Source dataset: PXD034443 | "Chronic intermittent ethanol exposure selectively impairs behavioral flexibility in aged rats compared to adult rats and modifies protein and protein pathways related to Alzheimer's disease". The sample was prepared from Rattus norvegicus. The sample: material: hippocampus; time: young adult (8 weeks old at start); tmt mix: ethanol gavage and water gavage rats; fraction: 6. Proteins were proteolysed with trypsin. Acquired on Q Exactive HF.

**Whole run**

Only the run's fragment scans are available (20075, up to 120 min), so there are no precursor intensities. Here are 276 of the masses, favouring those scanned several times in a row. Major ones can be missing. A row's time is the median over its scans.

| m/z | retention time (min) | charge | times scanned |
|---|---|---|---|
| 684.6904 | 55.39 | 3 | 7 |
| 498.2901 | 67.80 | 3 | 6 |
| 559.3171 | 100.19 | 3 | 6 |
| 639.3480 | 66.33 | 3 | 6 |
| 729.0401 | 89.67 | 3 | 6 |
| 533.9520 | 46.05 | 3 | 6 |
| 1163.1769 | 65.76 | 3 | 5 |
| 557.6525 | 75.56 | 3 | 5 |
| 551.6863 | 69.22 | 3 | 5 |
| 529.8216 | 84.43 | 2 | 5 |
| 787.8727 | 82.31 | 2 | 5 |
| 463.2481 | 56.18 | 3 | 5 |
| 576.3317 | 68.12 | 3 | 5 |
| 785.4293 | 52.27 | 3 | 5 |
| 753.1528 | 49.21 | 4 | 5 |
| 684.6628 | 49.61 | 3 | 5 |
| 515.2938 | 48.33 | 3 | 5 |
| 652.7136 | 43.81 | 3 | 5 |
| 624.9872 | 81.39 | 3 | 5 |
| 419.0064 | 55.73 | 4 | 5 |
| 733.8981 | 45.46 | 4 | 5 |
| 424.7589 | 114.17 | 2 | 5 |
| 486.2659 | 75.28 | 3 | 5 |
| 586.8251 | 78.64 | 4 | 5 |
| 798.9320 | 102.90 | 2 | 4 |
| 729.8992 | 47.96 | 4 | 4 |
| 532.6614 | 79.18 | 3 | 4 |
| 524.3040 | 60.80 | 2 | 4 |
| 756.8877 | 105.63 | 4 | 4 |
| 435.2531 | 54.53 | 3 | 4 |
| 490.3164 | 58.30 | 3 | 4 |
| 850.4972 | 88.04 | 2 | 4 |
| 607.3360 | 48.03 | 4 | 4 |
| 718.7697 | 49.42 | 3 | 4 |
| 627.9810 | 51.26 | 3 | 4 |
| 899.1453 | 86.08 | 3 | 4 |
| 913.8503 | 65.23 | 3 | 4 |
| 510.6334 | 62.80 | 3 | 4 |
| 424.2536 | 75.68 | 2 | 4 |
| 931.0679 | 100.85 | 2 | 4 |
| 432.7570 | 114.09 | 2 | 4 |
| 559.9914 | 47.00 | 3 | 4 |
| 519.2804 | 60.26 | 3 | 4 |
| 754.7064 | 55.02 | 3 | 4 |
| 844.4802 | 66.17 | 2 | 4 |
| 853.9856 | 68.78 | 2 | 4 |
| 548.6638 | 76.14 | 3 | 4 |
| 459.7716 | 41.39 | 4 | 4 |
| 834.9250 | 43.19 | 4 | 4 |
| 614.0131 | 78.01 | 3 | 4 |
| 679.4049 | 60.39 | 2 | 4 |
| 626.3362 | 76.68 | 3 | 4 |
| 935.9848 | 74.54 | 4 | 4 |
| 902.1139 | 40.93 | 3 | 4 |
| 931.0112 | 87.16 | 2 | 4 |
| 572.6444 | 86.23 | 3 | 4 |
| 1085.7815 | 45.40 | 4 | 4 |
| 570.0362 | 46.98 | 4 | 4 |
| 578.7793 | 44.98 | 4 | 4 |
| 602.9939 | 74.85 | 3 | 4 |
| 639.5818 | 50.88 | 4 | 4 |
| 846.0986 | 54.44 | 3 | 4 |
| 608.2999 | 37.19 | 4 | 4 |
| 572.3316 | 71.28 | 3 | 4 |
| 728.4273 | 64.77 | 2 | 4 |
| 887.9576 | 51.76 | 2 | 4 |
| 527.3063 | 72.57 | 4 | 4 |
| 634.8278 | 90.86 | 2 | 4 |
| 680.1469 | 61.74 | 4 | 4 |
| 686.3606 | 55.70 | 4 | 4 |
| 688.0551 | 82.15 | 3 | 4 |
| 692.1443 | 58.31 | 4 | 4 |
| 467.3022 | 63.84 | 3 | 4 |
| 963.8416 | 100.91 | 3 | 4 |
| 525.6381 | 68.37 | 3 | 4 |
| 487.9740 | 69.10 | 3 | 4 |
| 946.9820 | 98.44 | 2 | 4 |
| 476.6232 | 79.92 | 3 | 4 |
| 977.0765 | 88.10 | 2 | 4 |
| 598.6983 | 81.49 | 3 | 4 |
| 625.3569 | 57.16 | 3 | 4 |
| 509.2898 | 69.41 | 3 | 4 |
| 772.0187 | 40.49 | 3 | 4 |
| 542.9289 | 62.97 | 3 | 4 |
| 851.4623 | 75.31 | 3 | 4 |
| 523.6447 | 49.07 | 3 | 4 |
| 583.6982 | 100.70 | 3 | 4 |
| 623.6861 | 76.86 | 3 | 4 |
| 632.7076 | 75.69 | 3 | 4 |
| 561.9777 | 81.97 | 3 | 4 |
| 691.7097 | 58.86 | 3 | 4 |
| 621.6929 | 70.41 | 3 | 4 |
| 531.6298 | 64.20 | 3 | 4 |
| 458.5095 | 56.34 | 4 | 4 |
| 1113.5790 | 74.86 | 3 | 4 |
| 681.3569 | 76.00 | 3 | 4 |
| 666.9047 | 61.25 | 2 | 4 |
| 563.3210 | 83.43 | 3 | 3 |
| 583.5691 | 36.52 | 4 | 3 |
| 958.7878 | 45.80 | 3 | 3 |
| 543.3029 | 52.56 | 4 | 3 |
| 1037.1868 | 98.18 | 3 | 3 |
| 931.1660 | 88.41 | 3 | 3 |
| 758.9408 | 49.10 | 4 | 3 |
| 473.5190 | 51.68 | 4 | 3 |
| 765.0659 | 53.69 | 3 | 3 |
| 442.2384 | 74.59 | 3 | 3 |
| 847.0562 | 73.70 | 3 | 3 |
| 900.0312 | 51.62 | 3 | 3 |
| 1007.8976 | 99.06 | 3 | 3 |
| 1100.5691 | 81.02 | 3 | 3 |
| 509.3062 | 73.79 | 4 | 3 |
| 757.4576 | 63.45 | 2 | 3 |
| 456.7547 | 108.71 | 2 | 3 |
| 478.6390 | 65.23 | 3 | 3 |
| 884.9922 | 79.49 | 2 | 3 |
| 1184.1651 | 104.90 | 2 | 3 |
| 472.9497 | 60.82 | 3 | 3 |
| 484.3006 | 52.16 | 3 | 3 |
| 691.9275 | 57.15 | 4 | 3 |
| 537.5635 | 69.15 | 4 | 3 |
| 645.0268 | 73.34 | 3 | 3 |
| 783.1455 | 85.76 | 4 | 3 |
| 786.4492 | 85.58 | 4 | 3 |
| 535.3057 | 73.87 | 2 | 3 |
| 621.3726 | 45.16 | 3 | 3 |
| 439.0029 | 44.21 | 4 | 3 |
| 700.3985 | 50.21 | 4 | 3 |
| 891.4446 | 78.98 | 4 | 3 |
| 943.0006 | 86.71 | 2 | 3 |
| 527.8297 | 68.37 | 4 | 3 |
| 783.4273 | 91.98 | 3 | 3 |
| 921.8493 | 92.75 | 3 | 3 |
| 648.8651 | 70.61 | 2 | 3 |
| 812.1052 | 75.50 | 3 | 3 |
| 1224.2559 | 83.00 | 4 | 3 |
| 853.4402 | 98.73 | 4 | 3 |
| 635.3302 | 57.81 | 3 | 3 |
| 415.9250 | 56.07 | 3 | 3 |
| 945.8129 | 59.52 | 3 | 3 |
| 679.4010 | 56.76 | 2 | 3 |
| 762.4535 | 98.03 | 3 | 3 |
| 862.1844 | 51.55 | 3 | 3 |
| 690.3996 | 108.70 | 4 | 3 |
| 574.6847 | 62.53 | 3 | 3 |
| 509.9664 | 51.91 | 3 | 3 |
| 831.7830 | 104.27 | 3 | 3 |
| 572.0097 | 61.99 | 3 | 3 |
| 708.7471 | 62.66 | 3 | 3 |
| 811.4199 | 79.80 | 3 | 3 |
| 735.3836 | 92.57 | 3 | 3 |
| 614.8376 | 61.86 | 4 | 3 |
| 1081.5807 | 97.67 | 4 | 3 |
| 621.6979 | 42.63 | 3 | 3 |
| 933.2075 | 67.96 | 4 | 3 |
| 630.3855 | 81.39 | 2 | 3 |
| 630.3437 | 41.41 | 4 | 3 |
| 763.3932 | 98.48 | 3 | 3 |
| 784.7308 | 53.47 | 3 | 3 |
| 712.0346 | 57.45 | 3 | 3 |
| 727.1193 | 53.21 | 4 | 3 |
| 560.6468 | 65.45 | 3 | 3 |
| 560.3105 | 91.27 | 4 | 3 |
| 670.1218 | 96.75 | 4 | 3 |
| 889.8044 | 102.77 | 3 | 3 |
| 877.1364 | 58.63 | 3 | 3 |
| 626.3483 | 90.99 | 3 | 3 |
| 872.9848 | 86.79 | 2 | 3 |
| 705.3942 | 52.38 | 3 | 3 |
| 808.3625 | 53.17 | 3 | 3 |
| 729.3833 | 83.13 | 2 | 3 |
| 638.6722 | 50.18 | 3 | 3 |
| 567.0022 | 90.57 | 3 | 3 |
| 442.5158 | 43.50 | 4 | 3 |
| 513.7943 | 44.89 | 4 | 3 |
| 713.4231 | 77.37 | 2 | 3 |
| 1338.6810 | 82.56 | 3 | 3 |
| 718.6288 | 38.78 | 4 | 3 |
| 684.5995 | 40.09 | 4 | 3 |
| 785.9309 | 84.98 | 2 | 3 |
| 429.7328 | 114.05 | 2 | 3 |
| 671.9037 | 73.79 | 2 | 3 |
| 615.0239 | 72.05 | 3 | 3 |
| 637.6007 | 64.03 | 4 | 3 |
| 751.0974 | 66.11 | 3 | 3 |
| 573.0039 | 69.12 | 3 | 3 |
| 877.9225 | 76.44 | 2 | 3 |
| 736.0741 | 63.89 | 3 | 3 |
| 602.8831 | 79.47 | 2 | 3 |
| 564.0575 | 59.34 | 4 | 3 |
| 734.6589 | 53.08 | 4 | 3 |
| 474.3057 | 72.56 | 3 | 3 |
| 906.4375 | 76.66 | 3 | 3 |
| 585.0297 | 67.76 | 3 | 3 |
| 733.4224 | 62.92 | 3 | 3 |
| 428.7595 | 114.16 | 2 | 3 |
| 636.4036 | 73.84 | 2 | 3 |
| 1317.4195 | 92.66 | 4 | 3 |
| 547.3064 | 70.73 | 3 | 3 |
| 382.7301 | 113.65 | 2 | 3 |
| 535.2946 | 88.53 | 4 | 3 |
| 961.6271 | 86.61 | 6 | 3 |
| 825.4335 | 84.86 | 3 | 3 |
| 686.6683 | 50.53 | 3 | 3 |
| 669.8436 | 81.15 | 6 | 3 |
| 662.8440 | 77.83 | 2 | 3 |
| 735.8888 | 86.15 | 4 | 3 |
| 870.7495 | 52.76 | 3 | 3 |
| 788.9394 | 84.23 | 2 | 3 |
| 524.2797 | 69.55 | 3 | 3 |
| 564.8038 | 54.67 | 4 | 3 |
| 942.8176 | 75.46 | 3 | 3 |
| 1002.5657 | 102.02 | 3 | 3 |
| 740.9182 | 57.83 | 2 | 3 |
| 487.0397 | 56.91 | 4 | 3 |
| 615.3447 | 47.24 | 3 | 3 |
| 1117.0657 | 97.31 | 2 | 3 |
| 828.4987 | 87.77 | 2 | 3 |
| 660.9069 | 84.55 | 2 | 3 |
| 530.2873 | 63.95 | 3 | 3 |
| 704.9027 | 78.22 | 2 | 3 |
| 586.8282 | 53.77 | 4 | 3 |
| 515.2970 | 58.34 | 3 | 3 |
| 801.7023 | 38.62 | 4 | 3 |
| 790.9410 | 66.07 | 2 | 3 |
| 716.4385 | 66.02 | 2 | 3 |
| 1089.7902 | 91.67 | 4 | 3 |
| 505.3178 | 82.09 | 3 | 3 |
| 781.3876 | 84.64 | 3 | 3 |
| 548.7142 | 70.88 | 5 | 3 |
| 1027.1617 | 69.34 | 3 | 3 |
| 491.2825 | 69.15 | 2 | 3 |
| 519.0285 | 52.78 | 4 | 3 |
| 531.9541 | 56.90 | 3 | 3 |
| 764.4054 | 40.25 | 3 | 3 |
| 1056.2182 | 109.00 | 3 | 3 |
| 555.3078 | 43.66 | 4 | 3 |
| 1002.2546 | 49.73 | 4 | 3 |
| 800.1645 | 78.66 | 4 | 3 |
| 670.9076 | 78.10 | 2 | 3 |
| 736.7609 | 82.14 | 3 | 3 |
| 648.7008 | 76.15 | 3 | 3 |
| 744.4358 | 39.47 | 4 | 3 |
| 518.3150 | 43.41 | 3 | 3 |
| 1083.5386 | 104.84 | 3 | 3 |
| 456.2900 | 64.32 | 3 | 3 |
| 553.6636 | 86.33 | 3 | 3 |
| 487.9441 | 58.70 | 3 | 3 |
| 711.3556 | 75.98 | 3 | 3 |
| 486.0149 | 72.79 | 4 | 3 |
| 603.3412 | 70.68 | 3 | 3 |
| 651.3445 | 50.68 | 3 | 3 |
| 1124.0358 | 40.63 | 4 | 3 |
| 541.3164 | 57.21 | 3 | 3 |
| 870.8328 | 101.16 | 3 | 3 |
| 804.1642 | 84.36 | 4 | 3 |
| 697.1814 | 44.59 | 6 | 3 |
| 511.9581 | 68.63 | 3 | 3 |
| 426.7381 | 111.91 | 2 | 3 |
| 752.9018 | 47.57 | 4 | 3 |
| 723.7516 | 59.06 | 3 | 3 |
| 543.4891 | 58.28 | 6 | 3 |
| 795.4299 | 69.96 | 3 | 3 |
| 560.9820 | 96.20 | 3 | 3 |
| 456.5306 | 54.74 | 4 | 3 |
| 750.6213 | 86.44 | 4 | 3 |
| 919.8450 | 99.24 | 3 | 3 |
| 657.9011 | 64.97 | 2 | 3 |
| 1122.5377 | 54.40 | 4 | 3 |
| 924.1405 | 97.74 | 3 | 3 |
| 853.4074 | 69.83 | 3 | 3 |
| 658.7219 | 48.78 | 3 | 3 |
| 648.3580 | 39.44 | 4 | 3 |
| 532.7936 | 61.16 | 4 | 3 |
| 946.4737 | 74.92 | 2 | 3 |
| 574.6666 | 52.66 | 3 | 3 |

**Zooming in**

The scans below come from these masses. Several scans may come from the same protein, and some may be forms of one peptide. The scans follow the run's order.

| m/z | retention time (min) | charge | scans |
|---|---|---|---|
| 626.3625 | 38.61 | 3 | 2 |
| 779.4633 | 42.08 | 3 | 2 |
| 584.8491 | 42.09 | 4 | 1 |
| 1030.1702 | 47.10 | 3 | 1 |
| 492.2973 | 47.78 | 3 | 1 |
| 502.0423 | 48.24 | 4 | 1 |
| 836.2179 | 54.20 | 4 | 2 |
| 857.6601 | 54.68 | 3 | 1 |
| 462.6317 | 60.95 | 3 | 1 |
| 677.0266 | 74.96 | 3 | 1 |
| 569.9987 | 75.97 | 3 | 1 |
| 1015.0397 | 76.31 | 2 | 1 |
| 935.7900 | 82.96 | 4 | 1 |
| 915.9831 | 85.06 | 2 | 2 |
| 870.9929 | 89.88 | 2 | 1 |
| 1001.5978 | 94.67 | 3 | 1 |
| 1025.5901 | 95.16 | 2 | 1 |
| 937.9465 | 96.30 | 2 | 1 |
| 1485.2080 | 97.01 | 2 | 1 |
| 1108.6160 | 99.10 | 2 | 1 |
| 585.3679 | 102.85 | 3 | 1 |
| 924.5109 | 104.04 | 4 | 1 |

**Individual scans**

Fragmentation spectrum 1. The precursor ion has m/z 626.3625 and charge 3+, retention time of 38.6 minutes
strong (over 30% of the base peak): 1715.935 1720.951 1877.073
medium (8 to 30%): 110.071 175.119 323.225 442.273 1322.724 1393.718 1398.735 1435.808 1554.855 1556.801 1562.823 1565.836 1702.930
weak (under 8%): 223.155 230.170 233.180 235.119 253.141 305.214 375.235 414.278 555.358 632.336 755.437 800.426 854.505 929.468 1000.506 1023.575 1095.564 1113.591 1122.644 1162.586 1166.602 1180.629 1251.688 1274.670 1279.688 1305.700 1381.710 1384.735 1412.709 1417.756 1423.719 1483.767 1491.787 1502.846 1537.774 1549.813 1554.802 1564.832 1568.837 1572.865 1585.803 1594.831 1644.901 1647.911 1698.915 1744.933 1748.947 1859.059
Peak assignments:
mz,ion
175.119,y1+
375.235,y3+
1435.808,y9+
442.273,b1+
1502.846,b7+
414.278,a1+
1877.073,parent+
110.071,immonium H
305.214,cleaved tag
Candidate sequences:
* [+304.2071]-HK[+304.2071]QELEELSR	medium, 80%
* other	very low, 20%
From: Protein orai-3 (Orai3, Q6AXR8), if the peptide is right

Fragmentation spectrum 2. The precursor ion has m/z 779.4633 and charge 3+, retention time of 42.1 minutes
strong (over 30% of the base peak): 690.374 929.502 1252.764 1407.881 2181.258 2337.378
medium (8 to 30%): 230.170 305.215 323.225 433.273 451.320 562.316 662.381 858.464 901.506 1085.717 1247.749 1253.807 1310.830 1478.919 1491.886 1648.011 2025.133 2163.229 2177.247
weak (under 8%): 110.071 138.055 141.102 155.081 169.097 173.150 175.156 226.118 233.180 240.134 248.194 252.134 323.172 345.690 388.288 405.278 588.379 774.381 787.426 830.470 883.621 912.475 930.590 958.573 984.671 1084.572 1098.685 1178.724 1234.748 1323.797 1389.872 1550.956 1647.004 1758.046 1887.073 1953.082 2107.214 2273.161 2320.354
Peak assignments:
mz,ion
451.320,y1+
883.621,y2+
984.671,y3+
1085.717,y4+
1253.807,y6+
1310.830,y7+
1407.881,y8+
1478.919,y9+
1647.004,y11+
433.273,b1+
562.316,b2+
690.374,b3+
787.426,b4+
858.464,b5+
929.502,b6+
1389.872,y8-H2O+
1758.046,y12-NH3+
1887.073,y13-NH3+
912.475,b6-NH3+
405.278,a1+
662.381,a3+
830.470,a5+
901.506,a6+
141.102,int(PA-CO)
155.081,int(PG)
169.097,int(PA)
226.118,int(QP)
240.134,int(PAA)
252.134,int(PGP)
323.172,int(APGP)
305.215,cleaved tag
Candidate sequences:
* [+304.2071]-QEQPAAPGPATTK[+304.2071]K[+304.2071]	high, 99%
From: Cell cycle exit and neuronal differentiation protein 1 (Cend1, Q5FVI4)

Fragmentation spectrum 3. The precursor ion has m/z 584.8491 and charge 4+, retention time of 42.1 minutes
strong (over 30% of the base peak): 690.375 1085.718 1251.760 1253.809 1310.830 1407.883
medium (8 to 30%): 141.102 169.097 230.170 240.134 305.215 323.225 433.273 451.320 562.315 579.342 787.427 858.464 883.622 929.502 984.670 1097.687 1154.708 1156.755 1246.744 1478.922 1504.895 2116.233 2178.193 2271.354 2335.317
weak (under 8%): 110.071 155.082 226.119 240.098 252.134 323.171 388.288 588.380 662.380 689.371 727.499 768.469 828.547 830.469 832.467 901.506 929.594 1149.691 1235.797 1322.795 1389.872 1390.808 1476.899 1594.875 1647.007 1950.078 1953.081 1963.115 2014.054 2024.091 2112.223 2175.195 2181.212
The same neutral mass as scan 2, in a different charge state and at about the same time. Recurring here: that scan's y2+, y3+, y4+, y6+, y7+, y8+, y9+ and y11+.
Peak assignments:
mz,ion
451.320,y1+
883.622,y2+
984.670,y3+
1085.718,y4+
1156.755,y5+
1253.809,y6+
1310.830,y7+
1407.883,y8+
1478.922,y9+
1647.007,y11+
433.273,b1+
562.315,b2+
690.375,b3+
787.427,b4+
858.464,b5+
929.502,b6+
1235.797,y6-H2O+
1389.872,y8-H2O+
662.380,a3+
830.469,a5+
901.506,a6+
141.102,int(PA-CO)
155.082,int(PG)
169.097,int(PA)
226.119,int(QP)
240.134,int(PAA)
252.134,int(PGP)
323.171,int(APGP)
305.215,cleaved tag
Candidate sequences:
* [+304.2071]-QEQPAAPGPATTK[+304.2071]K[+304.2071]	high, 99%
From: Cell cycle exit and neuronal differentiation protein 1 (Cend1, Q5FVI4)

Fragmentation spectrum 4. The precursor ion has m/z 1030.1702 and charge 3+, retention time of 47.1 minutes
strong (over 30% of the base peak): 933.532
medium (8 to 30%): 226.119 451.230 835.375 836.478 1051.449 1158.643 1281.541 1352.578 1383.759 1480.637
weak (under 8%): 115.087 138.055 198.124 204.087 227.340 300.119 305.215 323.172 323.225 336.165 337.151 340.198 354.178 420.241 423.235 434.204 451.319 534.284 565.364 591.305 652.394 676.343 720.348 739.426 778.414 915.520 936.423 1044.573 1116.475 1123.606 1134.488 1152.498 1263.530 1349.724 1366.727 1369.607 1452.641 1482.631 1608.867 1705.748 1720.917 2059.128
Peak assignments:
mz,ion
451.319,y1+
565.364,y2+
652.394,y3+
739.426,y4+
836.478,y5+
933.532,y6+
1158.643,y8+
1383.759,y10+
1608.867,y12+
420.241,b1+
534.284,b3+
591.305,b4+
720.348,b5+
835.375,b6+
936.423,b7+
1051.449,b8+
1152.498,b9+
1281.541,b10+
1352.578,b11+
1480.637,b12+
1705.748,b14+
915.520,y6-H2O+
1044.573,y7-NH3+
1366.727,y10-NH3+
1134.488,b9-H2O+
1263.530,b10-H2O+
1452.641,a12+
198.124,int(QP-CO)
226.119,int(QP)
323.172,int(PQP)
354.178,int(QPQ)
451.230,int(QPQP)
676.343,int(PQPQPQ)
305.215,cleaved tag
Candidate sequences:
* [+304.2071]-DGGGEN[+0.9840]TDTEAQPQPQPQPPSSNK[+304.2071]	high, 99%
From: Serine/threonine-protein phosphatase 2A 56 kDa regulatory subunit (Ppp2r5d, A0A8I6A6K6)

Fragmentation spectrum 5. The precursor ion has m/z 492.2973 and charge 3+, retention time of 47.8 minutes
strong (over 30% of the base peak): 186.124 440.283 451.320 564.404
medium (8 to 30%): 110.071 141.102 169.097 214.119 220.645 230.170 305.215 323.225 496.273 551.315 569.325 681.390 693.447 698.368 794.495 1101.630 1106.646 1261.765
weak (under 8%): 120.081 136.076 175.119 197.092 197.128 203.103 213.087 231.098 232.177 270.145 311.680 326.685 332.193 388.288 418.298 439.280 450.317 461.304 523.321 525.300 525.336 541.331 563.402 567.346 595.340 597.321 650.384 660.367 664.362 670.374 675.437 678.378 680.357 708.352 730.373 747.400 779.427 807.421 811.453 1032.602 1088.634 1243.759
Peak assignments:
mz,ion
451.320,y1+
564.404,y2+
693.447,y3+
794.495,y4+
681.390,b3+
675.437,y3-H2O+
664.362,b3-NH3+
136.076,immonium Y
305.215,cleaved tag
Candidate sequences:
* [+304.2071]-NVYTEIK[+304.2071]	high, 98%
From: Inositol 1,4,5-trisphosphate-gated calcium channel ITPR1 (Itpr1, P29994) (or a close relative)

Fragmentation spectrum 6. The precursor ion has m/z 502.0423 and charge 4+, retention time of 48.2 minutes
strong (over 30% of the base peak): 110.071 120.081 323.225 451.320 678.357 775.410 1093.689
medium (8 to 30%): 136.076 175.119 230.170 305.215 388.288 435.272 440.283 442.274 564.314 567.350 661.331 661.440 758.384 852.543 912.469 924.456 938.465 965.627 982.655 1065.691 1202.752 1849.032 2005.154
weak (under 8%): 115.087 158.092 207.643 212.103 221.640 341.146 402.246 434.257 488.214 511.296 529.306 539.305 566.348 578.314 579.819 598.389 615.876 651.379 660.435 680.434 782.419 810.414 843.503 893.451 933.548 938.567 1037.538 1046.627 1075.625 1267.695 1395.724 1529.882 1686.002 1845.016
Peak assignments:
mz,ion
175.119,y1+
435.272,y3+
564.314,y4+
678.357,y5+
775.410,y6+
912.469,y7+
852.543,b2+
965.627,b3+
1093.689,b4+
615.876,b5++
158.092,y1-NH3+
661.331,y5-NH3+
758.384,y6-NH3+
1065.691,a4+
2005.154,parent+
212.103,int(PN)
341.146,int(PNE)
488.214,int(PNEF)
110.071,immonium H
120.081,immonium F
305.215,cleaved tag
Candidate sequences:
* [+304.2071]-K[+304.2071]DLQHPNEFIR	high, 99%
From: Coatomer subunit beta (Copb1, P23514)

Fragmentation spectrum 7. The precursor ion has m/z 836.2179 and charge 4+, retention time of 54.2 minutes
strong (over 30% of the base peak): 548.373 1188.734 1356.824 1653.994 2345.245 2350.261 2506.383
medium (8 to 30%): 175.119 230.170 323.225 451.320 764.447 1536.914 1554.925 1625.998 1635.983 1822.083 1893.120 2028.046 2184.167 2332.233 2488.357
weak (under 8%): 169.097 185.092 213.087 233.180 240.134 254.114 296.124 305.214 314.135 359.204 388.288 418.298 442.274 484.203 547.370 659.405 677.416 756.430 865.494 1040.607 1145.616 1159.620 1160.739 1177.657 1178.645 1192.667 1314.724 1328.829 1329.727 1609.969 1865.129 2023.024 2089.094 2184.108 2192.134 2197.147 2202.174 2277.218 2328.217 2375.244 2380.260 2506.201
Peak assignments:
mz,ion
451.320,y1+
548.373,y2+
677.416,y3+
764.447,y4+
865.494,y5+
442.274,b1+
756.430,b4+
1188.734,b5+
1356.824,b7+
1554.925,b9+
1653.994,b10+
1822.083,b12+
1893.120,b13+
659.405,y3-H2O+
1536.914,b9-H2O+
1635.983,b10-H2O+
1160.739,a5+
1328.829,a7+
1625.998,a10+
1865.129,a13+
169.097,int(PA)
185.092,int(PS)
213.087,int(PD)
240.134,int(PAA)
296.124,int(PDT-H2O)
314.135,int(PDT)
484.203,int(PSSPD)
305.214,cleaved tag
Candidate sequences:
* [+304.2071]-HSNLK[+304.2071]PAPTVPAAPSSPDTTSEPK[+304.2071]	high, 99%
From: Cell cycle exit and neuronal differentiation protein 1 (Cend1, Q5FVI4)

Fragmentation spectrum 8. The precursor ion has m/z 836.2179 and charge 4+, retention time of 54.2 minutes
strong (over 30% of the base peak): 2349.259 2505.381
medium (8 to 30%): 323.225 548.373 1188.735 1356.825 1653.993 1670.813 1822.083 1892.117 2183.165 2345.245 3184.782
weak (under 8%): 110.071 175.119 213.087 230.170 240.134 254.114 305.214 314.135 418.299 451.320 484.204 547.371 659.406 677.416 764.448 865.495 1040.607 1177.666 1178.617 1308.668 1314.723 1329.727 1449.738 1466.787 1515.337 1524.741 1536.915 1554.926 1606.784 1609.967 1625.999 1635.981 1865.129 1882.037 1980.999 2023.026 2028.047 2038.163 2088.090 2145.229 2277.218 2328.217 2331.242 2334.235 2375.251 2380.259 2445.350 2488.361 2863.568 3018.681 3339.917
Same precursor as scan 7 and at about the same time. Recurring here: scan 7's b9+, b10+, b12+, y1+, y2+, y3+, y4+ and y5+.
Peak assignments:
mz,ion
451.320,y1+
548.373,y2+
677.416,y3+
764.448,y4+
865.495,y5+
1178.617,y8+
1449.738,y11+
1188.735,b5+
1356.825,b7+
1554.926,b9+
1653.993,b10+
1822.083,b12+
659.406,y3-H2O+
1536.915,b9-H2O+
1635.981,b10-H2O+
1625.999,a10+
240.134,int(PAA)
314.135,int(PDT)
484.204,int(PSSPD)
110.071,immonium H
305.214,cleaved tag
Candidate sequences:
* [+304.2071]-HSNLK[+304.2071]PAPTVPAAPSSPDTTSEPK[+304.2071]	high, 99%
From: Cell cycle exit and neuronal differentiation protein 1 (Cend1, Q5FVI4)

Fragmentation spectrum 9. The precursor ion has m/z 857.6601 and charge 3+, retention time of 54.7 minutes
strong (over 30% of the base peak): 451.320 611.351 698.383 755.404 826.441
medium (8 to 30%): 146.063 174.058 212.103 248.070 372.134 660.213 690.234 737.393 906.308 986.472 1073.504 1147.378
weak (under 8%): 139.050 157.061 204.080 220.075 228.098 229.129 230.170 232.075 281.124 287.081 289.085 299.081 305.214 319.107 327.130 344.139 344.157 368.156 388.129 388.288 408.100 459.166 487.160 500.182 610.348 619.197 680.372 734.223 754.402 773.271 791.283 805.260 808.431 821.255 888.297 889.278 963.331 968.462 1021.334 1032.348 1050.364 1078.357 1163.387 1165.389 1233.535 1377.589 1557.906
Peak assignments:
mz,ion
451.320,y1+
611.351,y2+
698.383,y3+
755.404,y4+
826.441,y5+
986.472,y6+
1073.504,y7+
1233.535,y8+
1377.589,y10+
174.058,b1+
289.085,b2+
500.182,b4+
660.213,b5+
680.372,y3-H2O+
737.393,y4-H2O+
808.431,y5-H2O+
968.462,y6-H2O+
146.063,a1+
204.080,int(C[+57.0215]A-CO)
212.103,int(PN)
220.075,int(C[+57.0215]S-CO)
232.075,int(C[+57.0215]A)
248.070,int(C[+57.0215]S)
319.107,int(SC[+57.0215]A)
327.130,int(DPN)
372.134,int(PNC[+57.0215])
408.100,int(C[+57.0215]SC[+57.0215])
459.166,int(PNC[+57.0215]S)
487.160,int(DPNC[+57.0215])
619.197,int(PNC[+57.0215]SC[+57.0215])
690.234,int(PNC[+57.0215]SC[+57.0215]A)
305.214,cleaved tag
Candidate sequences:
* [+42.0106]-MDPNC[+57.0215]SC[+57.0215]ATDGSC[+57.0215]SC[+57.0215]AGSC[+57.0215]K[+304.2071]	high, 99%
From: Metallothionein-2 (Mt2, P04355)

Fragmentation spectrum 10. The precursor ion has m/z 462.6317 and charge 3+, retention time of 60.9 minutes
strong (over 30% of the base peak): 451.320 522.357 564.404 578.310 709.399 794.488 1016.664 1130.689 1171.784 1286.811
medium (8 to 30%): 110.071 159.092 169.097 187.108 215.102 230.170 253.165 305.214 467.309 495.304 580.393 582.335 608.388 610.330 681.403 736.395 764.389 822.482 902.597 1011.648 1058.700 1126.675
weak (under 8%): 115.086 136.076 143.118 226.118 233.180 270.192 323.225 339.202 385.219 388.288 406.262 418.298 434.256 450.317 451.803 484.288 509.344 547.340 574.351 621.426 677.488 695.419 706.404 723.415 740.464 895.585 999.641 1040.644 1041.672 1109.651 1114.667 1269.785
Peak assignments:
mz,ion
451.320,y1+
564.404,y2+
677.488,y3+
902.597,y5+
451.803,y5++
1058.700,y6+
1171.784,y7+
1286.811,y8+
215.102,b2+
484.288,b4+
709.399,b6+
822.482,b7+
1041.672,y6-NH3+
1269.785,y8-NH3+
187.108,a2+
681.403,a6+
794.488,a7+
226.118,int(PQ)
270.192,int(IR)
339.202,int(PQL)
385.219,int(DIR)
495.304,int(IRPQ)
305.214,cleaved tag
Candidate sequences:
* VDIRPQLLK[+304.2071]	high, 99%
From: Heterochromatin protein 1-binding protein 3 (Hp1bp3, Q6P747)

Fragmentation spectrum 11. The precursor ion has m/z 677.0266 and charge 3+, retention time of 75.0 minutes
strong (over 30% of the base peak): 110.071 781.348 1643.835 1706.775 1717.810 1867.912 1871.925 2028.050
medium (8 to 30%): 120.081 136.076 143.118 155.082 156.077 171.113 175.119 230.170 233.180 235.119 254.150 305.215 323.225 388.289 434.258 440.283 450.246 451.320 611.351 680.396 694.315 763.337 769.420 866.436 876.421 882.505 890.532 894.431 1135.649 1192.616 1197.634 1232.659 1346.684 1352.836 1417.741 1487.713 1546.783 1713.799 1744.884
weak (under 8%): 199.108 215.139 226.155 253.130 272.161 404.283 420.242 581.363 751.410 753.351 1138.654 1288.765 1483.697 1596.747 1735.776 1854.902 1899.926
Peak assignments:
mz,ion
451.320,y1+
611.351,y2+
769.420,y4+
882.505,y5+
1135.649,y8+
420.242,b1+
694.315,b3+
781.348,b4+
894.431,b5+
751.410,y4-H2O+
763.337,b4-H2O+
876.421,b5-H2O+
753.351,a4+
866.436,a5+
305.215,cleaved tag
Candidate sequences:
* [+304.2071]-DC[+57.0215]NSLPGVLGTC[+57.0215]K[+304.2071]	low, 50%
* [+304.2071]-DC[+57.0215]NSIPGVLGTC[+57.0215]K[+304.2071]	low, 50%
From: Ephrin type-A receptor 7 (Epha7, P54759)

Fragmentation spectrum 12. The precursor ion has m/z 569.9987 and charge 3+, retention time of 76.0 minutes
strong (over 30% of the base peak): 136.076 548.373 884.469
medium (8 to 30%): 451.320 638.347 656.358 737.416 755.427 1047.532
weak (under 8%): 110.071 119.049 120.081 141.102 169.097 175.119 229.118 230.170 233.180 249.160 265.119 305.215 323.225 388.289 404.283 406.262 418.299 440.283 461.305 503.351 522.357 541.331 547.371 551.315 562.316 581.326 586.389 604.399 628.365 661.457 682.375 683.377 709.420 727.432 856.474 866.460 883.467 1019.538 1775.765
Peak assignments:
mz,ion
451.320,y1+
548.373,y2+
661.457,y3+
406.262,b1+
656.358,b3+
755.427,b4+
884.469,b5+
1047.532,b6+
551.315,b2-H2O+
638.347,b3-H2O+
737.416,b4-H2O+
866.460,b5-H2O+
541.331,a2+
628.365,a3+
727.432,a4+
856.474,a5+
1019.538,a6+
229.118,int(VE)
136.076,immonium Y
305.215,cleaved tag
Candidate sequences:
* [+304.2071]-TYSVEYLPK[+304.2071]	high, 99%
From: Filamin B (Flnb, A0A0G2JXT8)

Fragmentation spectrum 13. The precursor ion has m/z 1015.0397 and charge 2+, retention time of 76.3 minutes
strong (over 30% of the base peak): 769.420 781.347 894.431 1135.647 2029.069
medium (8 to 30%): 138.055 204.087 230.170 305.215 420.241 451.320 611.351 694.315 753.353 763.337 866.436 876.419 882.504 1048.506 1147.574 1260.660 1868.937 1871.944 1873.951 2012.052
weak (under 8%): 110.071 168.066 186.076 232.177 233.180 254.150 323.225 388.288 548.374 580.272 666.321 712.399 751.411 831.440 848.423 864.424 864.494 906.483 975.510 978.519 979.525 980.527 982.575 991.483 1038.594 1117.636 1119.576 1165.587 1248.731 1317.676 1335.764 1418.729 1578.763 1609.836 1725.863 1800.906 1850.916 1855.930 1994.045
Peak assignments:
mz,ion
451.320,y1+
611.351,y2+
712.399,y3+
769.420,y4+
882.504,y5+
1038.594,y7+
1135.647,y8+
1248.731,y9+
1335.764,y10+
1609.836,y12+
420.241,b1+
580.272,b2+
694.315,b3+
781.347,b4+
894.431,b5+
991.483,b6+
1048.506,b7+
1147.574,b8+
1260.660,b9+
1317.676,b10+
1418.729,b11+
1578.763,b12+
751.411,y4-H2O+
864.494,y5-H2O+
1117.636,y8-H2O+
763.337,b4-H2O+
876.419,b5-H2O+
666.321,a3+
753.353,a4+
866.436,a5+
1119.576,a8+
2029.069,parent+
254.150,int(PGV)
305.215,cleaved tag
Candidate sequences:
* [+304.2071]-DC[+57.0215]NSLPGVLGTC[+57.0215]K[+304.2071]	low, 50%
* [+304.2071]-DC[+57.0215]NSIPGVLGTC[+57.0215]K[+304.2071]	low, 50%
From: Ephrin type-A receptor 7 (Epha7, P54759)

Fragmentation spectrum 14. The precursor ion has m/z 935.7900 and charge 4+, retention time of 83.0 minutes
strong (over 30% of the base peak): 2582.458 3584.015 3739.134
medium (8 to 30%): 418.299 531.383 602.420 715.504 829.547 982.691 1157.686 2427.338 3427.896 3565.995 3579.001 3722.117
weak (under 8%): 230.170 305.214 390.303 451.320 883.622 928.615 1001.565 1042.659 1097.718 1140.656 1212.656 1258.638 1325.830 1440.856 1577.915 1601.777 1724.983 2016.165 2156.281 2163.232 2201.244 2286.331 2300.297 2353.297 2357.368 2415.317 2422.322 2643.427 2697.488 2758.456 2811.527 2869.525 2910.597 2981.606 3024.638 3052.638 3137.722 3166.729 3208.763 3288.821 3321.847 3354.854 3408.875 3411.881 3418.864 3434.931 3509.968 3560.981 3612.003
Peak assignments:
mz,ion
451.320,y1+
883.622,y2+
982.691,y3+
1097.718,y4+
1325.830,y6+
1440.856,y7+
1577.915,y8+
1724.983,y9+
2286.331,y11+
2357.368,y12+
418.299,b1+
531.383,b2+
602.420,b3+
715.504,b4+
829.547,b5+
928.615,b6+
1042.659,b7+
1157.686,b8+
2016.165,b13+
2163.232,b14+
2300.297,b15+
2415.317,b16+
2643.427,b18+
2758.456,b19+
1140.656,b8-NH3+
390.303,a1+
305.214,cleaved tag
Candidate sequences:
* [+304.2071]-IIAINVNDPEAEK[+304.2071]FHDIDDVK[+304.2071]K[+304.2071]	high, 99%
From: inorganic diphosphatase (Ppa2, D4A830)

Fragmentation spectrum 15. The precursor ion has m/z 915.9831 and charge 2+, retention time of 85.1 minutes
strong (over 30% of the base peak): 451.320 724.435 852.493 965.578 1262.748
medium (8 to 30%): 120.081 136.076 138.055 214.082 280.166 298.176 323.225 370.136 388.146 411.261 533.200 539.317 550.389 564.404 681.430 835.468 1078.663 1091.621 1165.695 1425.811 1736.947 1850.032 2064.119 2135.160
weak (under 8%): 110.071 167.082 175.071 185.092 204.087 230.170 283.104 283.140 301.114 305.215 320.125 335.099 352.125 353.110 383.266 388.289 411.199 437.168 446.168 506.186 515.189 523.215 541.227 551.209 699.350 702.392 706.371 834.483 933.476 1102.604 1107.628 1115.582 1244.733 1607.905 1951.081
Peak assignments:
mz,ion
451.320,y1+
564.404,y2+
724.435,y3+
852.493,y4+
965.578,y5+
1078.663,y6+
1165.695,y7+
1262.748,y8+
1425.811,y9+
175.071,b2+
834.483,y4-H2O+
835.468,y4-NH3+
1244.733,y8-H2O+
214.082,b3-H2O+
301.114,b4-H2O+
388.146,b5-H2O+
551.209,b6-H2O+
167.082,int(PS-H2O)
185.092,int(PS)
280.166,int(PSL-H2O)
298.176,int(PSL)
411.261,int(PSLL)
539.317,int(PSLLQ)
699.350,int(PSLLQC[+57.0215])
136.076,immonium Y
305.215,cleaved tag
Candidate sequences:
* SSGSSYPSLLQC[+57.0215]LK[+304.2071]	high, 99%
From: Trypsin (P00761, Sus scrofa), a common contaminant

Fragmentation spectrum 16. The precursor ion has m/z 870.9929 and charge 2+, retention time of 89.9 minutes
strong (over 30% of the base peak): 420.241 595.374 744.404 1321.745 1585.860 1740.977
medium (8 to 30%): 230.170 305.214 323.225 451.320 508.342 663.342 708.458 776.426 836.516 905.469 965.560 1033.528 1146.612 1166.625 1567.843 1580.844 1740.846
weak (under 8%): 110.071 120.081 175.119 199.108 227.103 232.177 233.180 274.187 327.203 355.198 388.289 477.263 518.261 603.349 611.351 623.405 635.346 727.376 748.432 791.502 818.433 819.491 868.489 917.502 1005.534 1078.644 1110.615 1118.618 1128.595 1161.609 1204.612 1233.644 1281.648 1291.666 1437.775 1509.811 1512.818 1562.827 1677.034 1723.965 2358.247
Peak assignments:
mz,ion
451.320,y1+
508.342,y2+
595.374,y3+
708.458,y4+
836.516,y5+
965.560,y6+
1078.644,y7+
1321.745,y9+
420.241,b1+
477.263,b2+
663.342,b3+
776.426,b4+
905.469,b5+
1033.528,b6+
1146.612,b7+
1233.644,b8+
819.491,y5-NH3+
1128.595,b7-H2O+
635.346,a3+
748.432,a4+
1005.534,a6+
1118.618,a7+
1740.977,parent+
305.214,cleaved tag
Candidate sequences:
* [+304.2071]-N[+0.9840]GWLEQISGK[+304.2071]	high, 99%
From: Heterochromatin protein 1-binding protein 3 (Hp1bp3, Q6P747)

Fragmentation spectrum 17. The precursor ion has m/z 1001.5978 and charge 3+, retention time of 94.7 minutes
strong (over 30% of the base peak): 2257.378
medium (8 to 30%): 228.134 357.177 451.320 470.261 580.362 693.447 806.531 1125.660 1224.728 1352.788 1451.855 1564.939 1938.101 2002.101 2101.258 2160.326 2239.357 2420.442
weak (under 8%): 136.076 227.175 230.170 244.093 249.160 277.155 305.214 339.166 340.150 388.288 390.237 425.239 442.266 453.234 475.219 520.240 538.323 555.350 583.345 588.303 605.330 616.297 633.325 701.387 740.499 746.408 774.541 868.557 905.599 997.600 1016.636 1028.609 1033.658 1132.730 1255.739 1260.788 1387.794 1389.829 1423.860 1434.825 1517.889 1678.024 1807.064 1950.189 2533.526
Peak assignments:
mz,ion
451.320,y1+
580.362,y2+
693.447,y3+
806.531,y4+
905.599,y5+
1033.658,y6+
1132.730,y7+
1260.788,y8+
1389.829,y9+
1517.889,y10+
1950.189,y11+
2160.326,y13+
2257.378,y14+
2420.442,y15+
2533.526,y16+
228.134,b2+
357.177,b3+
470.261,b4+
583.345,b5+
746.408,b6+
1016.636,y6-NH3+
2239.357,y14-H2O+
339.166,b3-H2O+
340.150,b3-NH3+
453.234,b4-NH3+
442.266,a4+
555.350,a5+
227.175,int(IL)
244.093,int(NE)
249.160,int(LY-CO)
277.155,int(LY)
390.237,int(ILY)
740.499,int(PPLK[+304.2071])
868.557,int(PPLK[+304.2071]Q)
997.600,int(PPLK[+304.2071]QE)
1028.609,int(PLK[+304.2071]QEQ)
136.076,immonium Y
305.214,cleaved tag
Candidate sequences:
* LNEILYPPLK[+304.2071]QEQVQVLIEK[+304.2071]	high, 99%
From: 1-phosphatidylinositol 4,5-bisphosphate phosphodiesterase beta-1 (Plcb1, P10687)

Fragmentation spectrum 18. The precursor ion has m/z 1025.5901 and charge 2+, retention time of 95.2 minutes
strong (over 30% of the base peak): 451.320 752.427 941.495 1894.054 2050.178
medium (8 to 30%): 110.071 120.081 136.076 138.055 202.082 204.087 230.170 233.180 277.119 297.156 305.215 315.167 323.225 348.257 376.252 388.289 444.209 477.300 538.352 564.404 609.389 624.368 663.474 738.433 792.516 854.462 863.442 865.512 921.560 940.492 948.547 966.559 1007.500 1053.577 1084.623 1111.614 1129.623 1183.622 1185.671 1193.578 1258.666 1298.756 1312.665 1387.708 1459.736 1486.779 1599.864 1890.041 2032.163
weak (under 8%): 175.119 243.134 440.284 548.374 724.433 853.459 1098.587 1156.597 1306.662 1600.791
Peak assignments:
mz,ion
451.320,y1+
564.404,y2+
663.474,y3+
792.516,y4+
921.560,y5+
1084.623,y6+
1185.671,y7+
1298.756,y8+
376.252,b1+
477.300,b2+
624.368,b3+
752.427,b4+
865.512,b5+
966.559,b6+
1129.623,b7+
1258.666,b8+
1387.708,b9+
1486.779,b10+
1599.864,b11+
948.547,b6-H2O+
1111.614,b7-H2O+
348.257,a1+
724.433,a4+
2050.178,parent+
120.081,immonium F
136.076,immonium Y
305.215,cleaved tag
Candidate sequences:
* [+304.2071]-ATFQLTYEEVLK[+304.2071]	high, 99%
From: Inter-alpha-trypsin inhibitor heavy chain H1 (Itih1, B2RYM3)

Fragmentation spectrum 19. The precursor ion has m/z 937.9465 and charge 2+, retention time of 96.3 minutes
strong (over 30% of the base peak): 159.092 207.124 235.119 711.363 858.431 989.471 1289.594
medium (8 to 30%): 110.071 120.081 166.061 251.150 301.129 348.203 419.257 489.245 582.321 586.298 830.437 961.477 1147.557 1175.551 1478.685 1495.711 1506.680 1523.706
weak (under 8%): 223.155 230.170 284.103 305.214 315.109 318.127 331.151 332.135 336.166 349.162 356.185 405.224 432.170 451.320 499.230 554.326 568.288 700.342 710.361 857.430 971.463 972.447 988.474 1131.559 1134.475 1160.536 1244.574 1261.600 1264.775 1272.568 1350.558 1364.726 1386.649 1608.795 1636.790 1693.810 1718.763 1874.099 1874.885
Peak assignments:
mz,ion
489.245,y4+
586.298,y5+
700.342,y6+
419.257,b1+
582.321,b2+
711.363,b3+
858.431,b4+
989.471,b5+
1175.551,b6+
1289.594,b7+
1386.649,b8+
1523.706,b9+
1636.790,b10+
1693.810,b11+
971.463,b5-H2O+
972.447,b5-NH3+
1272.568,b7-NH3+
1506.680,b9-NH3+
554.326,a2+
830.437,a4+
961.477,a5+
1147.557,a6+
1261.600,a7+
1495.711,a9+
1608.795,a10+
1874.885,parent+
207.124,int(PH-CO)
223.155,int(HL-CO)
235.119,int(PH)
251.150,int(HL)
301.129,int(WN)
318.127,int(MW)
348.203,int(PHL)
349.162,int(NPH)
405.224,int(PHLG)
432.170,int(MWN)
110.071,immonium H
120.081,immonium F
159.092,immonium W
305.214,cleaved tag
Candidate sequences:
* [+304.2071]-NYEFMWNPHLGY	high, 99%
From: Creatine kinase B-type (Ckb, P07335)

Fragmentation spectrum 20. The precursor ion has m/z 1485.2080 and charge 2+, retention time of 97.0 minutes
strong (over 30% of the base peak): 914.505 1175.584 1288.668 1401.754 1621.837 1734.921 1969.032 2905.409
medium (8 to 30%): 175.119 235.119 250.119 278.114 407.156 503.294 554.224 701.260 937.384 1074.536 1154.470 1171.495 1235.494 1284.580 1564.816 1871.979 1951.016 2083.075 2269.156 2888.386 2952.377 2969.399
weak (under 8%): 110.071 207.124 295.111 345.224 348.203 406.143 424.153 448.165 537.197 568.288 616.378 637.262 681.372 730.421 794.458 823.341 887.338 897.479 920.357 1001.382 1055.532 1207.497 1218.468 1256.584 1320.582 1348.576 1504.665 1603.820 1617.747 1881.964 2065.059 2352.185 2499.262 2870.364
Peak assignments:
mz,ion
175.119,y1+
345.224,y3+
503.294,y5+
616.378,y6+
730.421,y7+
914.505,y9+
1074.536,y10+
1175.584,y11+
1288.668,y12+
1401.754,y13+
1564.816,y14+
1621.837,y15+
1734.921,y16+
1871.979,y17+
1969.032,y18+
2083.075,y19+
2269.156,y20+
278.114,b2+
407.156,b3+
554.224,b4+
701.260,b5+
887.338,b6+
1001.382,b7+
1235.494,b9+
1348.576,b10+
897.479,y9-NH3+
1603.820,y15-H2O+
1951.016,y18-H2O+
2065.059,y19-H2O+
2352.185,y21-CH4SO+
2499.262,y22-CH4SO+
537.197,b4-NH3+
637.262,b5-CH4SO+
823.341,b6-CH4SO+
937.384,b7-CH4SO+
1171.495,b9-CH4SO+
1218.468,b9-NH3+
1284.580,b10-CH4SO+
1504.665,b12-CH4SO+
1617.747,b13-CH4SO+
250.119,a2+
1207.497,a9+
1320.582,a10+
2969.399,parent+
207.124,int(PH-CO)
235.119,int(PH)
295.111,int(FM[+15.9949])
348.203,int(PHL)
406.143,int(EFM[+15.9949]-H2O)
424.153,int(EFM[+15.9949])
448.165,int(M[+15.9949]WN)
568.288,int(PHLGY)
681.372,int(PHLGYI)
110.071,immonium H
Candidate sequences:
* NYEFM[+15.9949]WNPHLGYILTC[+57.0215]PSNLGTGLR	high, 99%
From: Creatine kinase B-type (Ckb, P07335)

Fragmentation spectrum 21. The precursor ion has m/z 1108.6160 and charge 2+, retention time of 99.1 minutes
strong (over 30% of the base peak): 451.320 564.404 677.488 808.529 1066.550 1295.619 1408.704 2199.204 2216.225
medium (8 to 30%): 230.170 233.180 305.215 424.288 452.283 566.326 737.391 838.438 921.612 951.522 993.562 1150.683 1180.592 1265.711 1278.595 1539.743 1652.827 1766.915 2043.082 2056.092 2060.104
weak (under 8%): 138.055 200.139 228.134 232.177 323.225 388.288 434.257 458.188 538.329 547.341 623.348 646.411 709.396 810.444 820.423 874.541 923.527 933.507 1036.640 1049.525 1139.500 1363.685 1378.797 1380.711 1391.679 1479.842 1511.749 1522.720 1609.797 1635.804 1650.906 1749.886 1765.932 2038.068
Peak assignments:
mz,ion
451.320,y1+
564.404,y2+
677.488,y3+
808.529,y4+
921.612,y5+
1036.640,y6+
1150.683,y7+
1265.711,y8+
1378.797,y9+
1479.842,y10+
1650.906,y12+
452.283,b1+
566.326,b2+
623.348,b3+
737.391,b4+
838.438,b5+
951.522,b6+
1066.550,b7+
1180.592,b8+
1295.619,b9+
1408.704,b10+
1539.743,b11+
1652.827,b12+
820.423,b5-H2O+
933.507,b6-H2O+
1049.525,b7-NH3+
1278.595,b9-NH3+
1391.679,b10-NH3+
1522.720,b11-NH3+
1635.804,b12-NH3+
424.288,a1+
538.329,a2+
709.396,a4+
810.444,a5+
923.527,a6+
1380.711,a10+
1511.749,a11+
2216.225,parent+
458.188,int(LDND)
305.215,cleaved tag
Candidate sequences:
* [+304.2071]-FNGNTLDNDIMLIK[+304.2071]	high, 99%
From: Trypsin (P00761, Sus scrofa), a common contaminant

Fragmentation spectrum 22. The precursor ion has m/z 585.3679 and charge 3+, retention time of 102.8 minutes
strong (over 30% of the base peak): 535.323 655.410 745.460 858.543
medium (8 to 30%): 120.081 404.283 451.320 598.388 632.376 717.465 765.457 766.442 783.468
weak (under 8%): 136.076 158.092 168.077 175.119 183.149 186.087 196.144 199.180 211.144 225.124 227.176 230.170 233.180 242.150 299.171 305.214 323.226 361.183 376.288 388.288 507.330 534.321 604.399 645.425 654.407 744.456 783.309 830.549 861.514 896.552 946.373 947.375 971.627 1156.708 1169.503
Peak assignments:
mz,ion
451.320,y1+
598.388,y2+
655.410,y3+
783.468,y4+
896.552,y5+
404.283,b1+
535.323,b2+
632.376,b3+
745.460,b4+
858.543,b5+
971.627,b6+
1156.708,b8+
765.457,y4-H2O+
766.442,y4-NH3+
376.288,a1+
507.330,a2+
717.465,a4+
830.549,a5+
158.092,int(QG-CO)
183.149,int(PL-CO)
186.087,int(QG)
199.180,int(LI-CO)
211.144,int(PL)
227.176,int(LI)
242.150,int(IQ)
299.171,int(IQG)
120.081,immonium F
305.214,cleaved tag
Candidate sequences:
* [+304.2071]-VMPLIIQGFK[+304.2071]	high, 99%
From: Selenide, water dikinase 1 (Sephs1, A6JLZ9)

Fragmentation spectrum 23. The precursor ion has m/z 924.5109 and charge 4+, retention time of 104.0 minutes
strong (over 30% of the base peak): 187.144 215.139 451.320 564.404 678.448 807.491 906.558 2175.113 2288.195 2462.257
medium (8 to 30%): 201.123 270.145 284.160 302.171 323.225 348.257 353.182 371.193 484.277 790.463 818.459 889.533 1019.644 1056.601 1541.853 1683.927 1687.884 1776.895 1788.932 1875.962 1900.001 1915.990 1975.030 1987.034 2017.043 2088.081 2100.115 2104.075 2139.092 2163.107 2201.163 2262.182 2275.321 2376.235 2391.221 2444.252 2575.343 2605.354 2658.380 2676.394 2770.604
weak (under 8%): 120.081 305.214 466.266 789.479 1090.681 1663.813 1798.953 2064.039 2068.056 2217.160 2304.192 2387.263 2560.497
Peak assignments:
mz,ion
451.320,y1+
564.404,y2+
678.448,y3+
807.491,y4+
906.558,y5+
1019.644,y6+
1090.681,y7+
2605.354,b23+
2676.394,b24+
789.479,y4-H2O+
790.463,y4-NH3+
889.533,y5-NH3+
2658.380,b24-H2O+
284.160,int(LST-H2O)
302.171,int(LST)
305.214,cleaved tag
Candidate sequences:
* [+304.2071]-TLSSLSTSTDAASVVHSTDLVVEAIVENLK[+304.2071]	low, 60%
* other	low, 40%
From: Hydroxyacyl-coenzyme A dehydrogenase, mitochondrial (Hadh, Q9WVK7), if the peptide is right

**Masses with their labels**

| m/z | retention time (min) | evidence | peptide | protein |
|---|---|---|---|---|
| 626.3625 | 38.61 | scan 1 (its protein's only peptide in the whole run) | [+304.2071]-HK[+304.2071]QELEELSR (uncertain) | Orai3, if the peptide is right (rests on one peptide) |
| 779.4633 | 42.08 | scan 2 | [+304.2071]-QEQPAAPGPATTK[+304.2071]K[+304.2071] | Cend1 |
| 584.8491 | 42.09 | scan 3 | [+304.2071]-QEQPAAPGPATTK[+304.2071]K[+304.2071] | Cend1 |
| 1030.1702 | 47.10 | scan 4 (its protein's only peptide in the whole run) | [+304.2071]-DGGGEN[+0.9840]TDTEAQPQPQPQPPSSNK[+304.2071] | Ppp2r5d (rests on one peptide) |
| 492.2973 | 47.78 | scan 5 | [+304.2071]-NVYTEIK[+304.2071] | Itpr1 (or a close relative) |
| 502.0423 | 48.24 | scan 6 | [+304.2071]-K[+304.2071]DLQHPNEFIR | Copb1 |
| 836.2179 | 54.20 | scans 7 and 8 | [+304.2071]-HSNLK[+304.2071]PAPTVPAAPSSPDTTSEPK[+304.2071] | Cend1 |
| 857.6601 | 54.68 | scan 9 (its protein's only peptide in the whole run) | [+42.0106]-MDPNC[+57.0215]SC[+57.0215]ATDGSC[+57.0215]SC[+57.0215]AGSC[+57.0215]K[+304.2071] | Mt2 (rests on one peptide) |
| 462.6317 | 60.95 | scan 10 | VDIRPQLLK[+304.2071] | Hp1bp3 |
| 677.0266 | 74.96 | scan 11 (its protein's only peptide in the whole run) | [+304.2071]-DC[+57.0215]NSLPGVLGTC[+57.0215]K[+304.2071] (I or L uncertain) | Epha7 (rests on one peptide) |
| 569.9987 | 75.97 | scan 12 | [+304.2071]-TYSVEYLPK[+304.2071] | Flnb |
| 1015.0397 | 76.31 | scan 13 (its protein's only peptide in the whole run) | [+304.2071]-DC[+57.0215]NSLPGVLGTC[+57.0215]K[+304.2071] (I or L uncertain) | Epha7 (rests on one peptide) |
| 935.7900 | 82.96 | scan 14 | [+304.2071]-IIAINVNDPEAEK[+304.2071]FHDIDDVK[+304.2071]K[+304.2071] | Ppa2 |
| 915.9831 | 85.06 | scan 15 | SSGSSYPSLLQC[+57.0215]LK[+304.2071] | Trypsin (P00761) of Sus scrofa, a contaminant |
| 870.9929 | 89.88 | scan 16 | [+304.2071]-N[+0.9840]GWLEQISGK[+304.2071] | Hp1bp3 |
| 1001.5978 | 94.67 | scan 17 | LNEILYPPLK[+304.2071]QEQVQVLIEK[+304.2071] | Plcb1 |
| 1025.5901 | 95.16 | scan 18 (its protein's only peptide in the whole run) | [+304.2071]-ATFQLTYEEVLK[+304.2071] | Itih1 (rests on one peptide) |
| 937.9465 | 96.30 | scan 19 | [+304.2071]-NYEFMWNPHLGY | Ckb |
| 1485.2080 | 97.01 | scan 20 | NYEFM[+15.9949]WNPHLGYILTC[+57.0215]PSNLGTGLR | Ckb |
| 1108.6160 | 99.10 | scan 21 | [+304.2071]-FNGNTLDNDIMLIK[+304.2071] | Trypsin (P00761) of Sus scrofa, a contaminant |
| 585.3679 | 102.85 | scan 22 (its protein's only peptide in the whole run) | [+304.2071]-VMPLIIQGFK[+304.2071] | Sephs1 (rests on one peptide) |
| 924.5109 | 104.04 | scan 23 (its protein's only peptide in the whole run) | [+304.2071]-TLSSLSTSTDAASVVHSTDLVVEAIVENLK[+304.2071] (uncertain) | Hadh, if the peptide is right (rests on one peptide) |

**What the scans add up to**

- Scans 2, 3, 7 and 8: 2 peptides of Cell cycle exit and neuronal differentiation protein 1 (Cend1, Q5FVI4). These scans cover residues 49-62 and 75-98 of its 149 residues.
- Scans 10 and 16: 2 peptides of Heterochromatin protein 1-binding protein 3 (Hp1bp3, Q6P747). These scans cover residues 292-300 and 392-401 of its 553 residues.
- Scans 15 and 21: 2 peptides of Trypsin (P00761, Sus scrofa), a common contaminant. These scans cover residues 84-97 and 134-147 of its 231 residues.
- Scans 19 and 20: 2 peptides of Creatine kinase B-type (Ckb, P07335). These scans cover residues 268-292 of its 381 residues.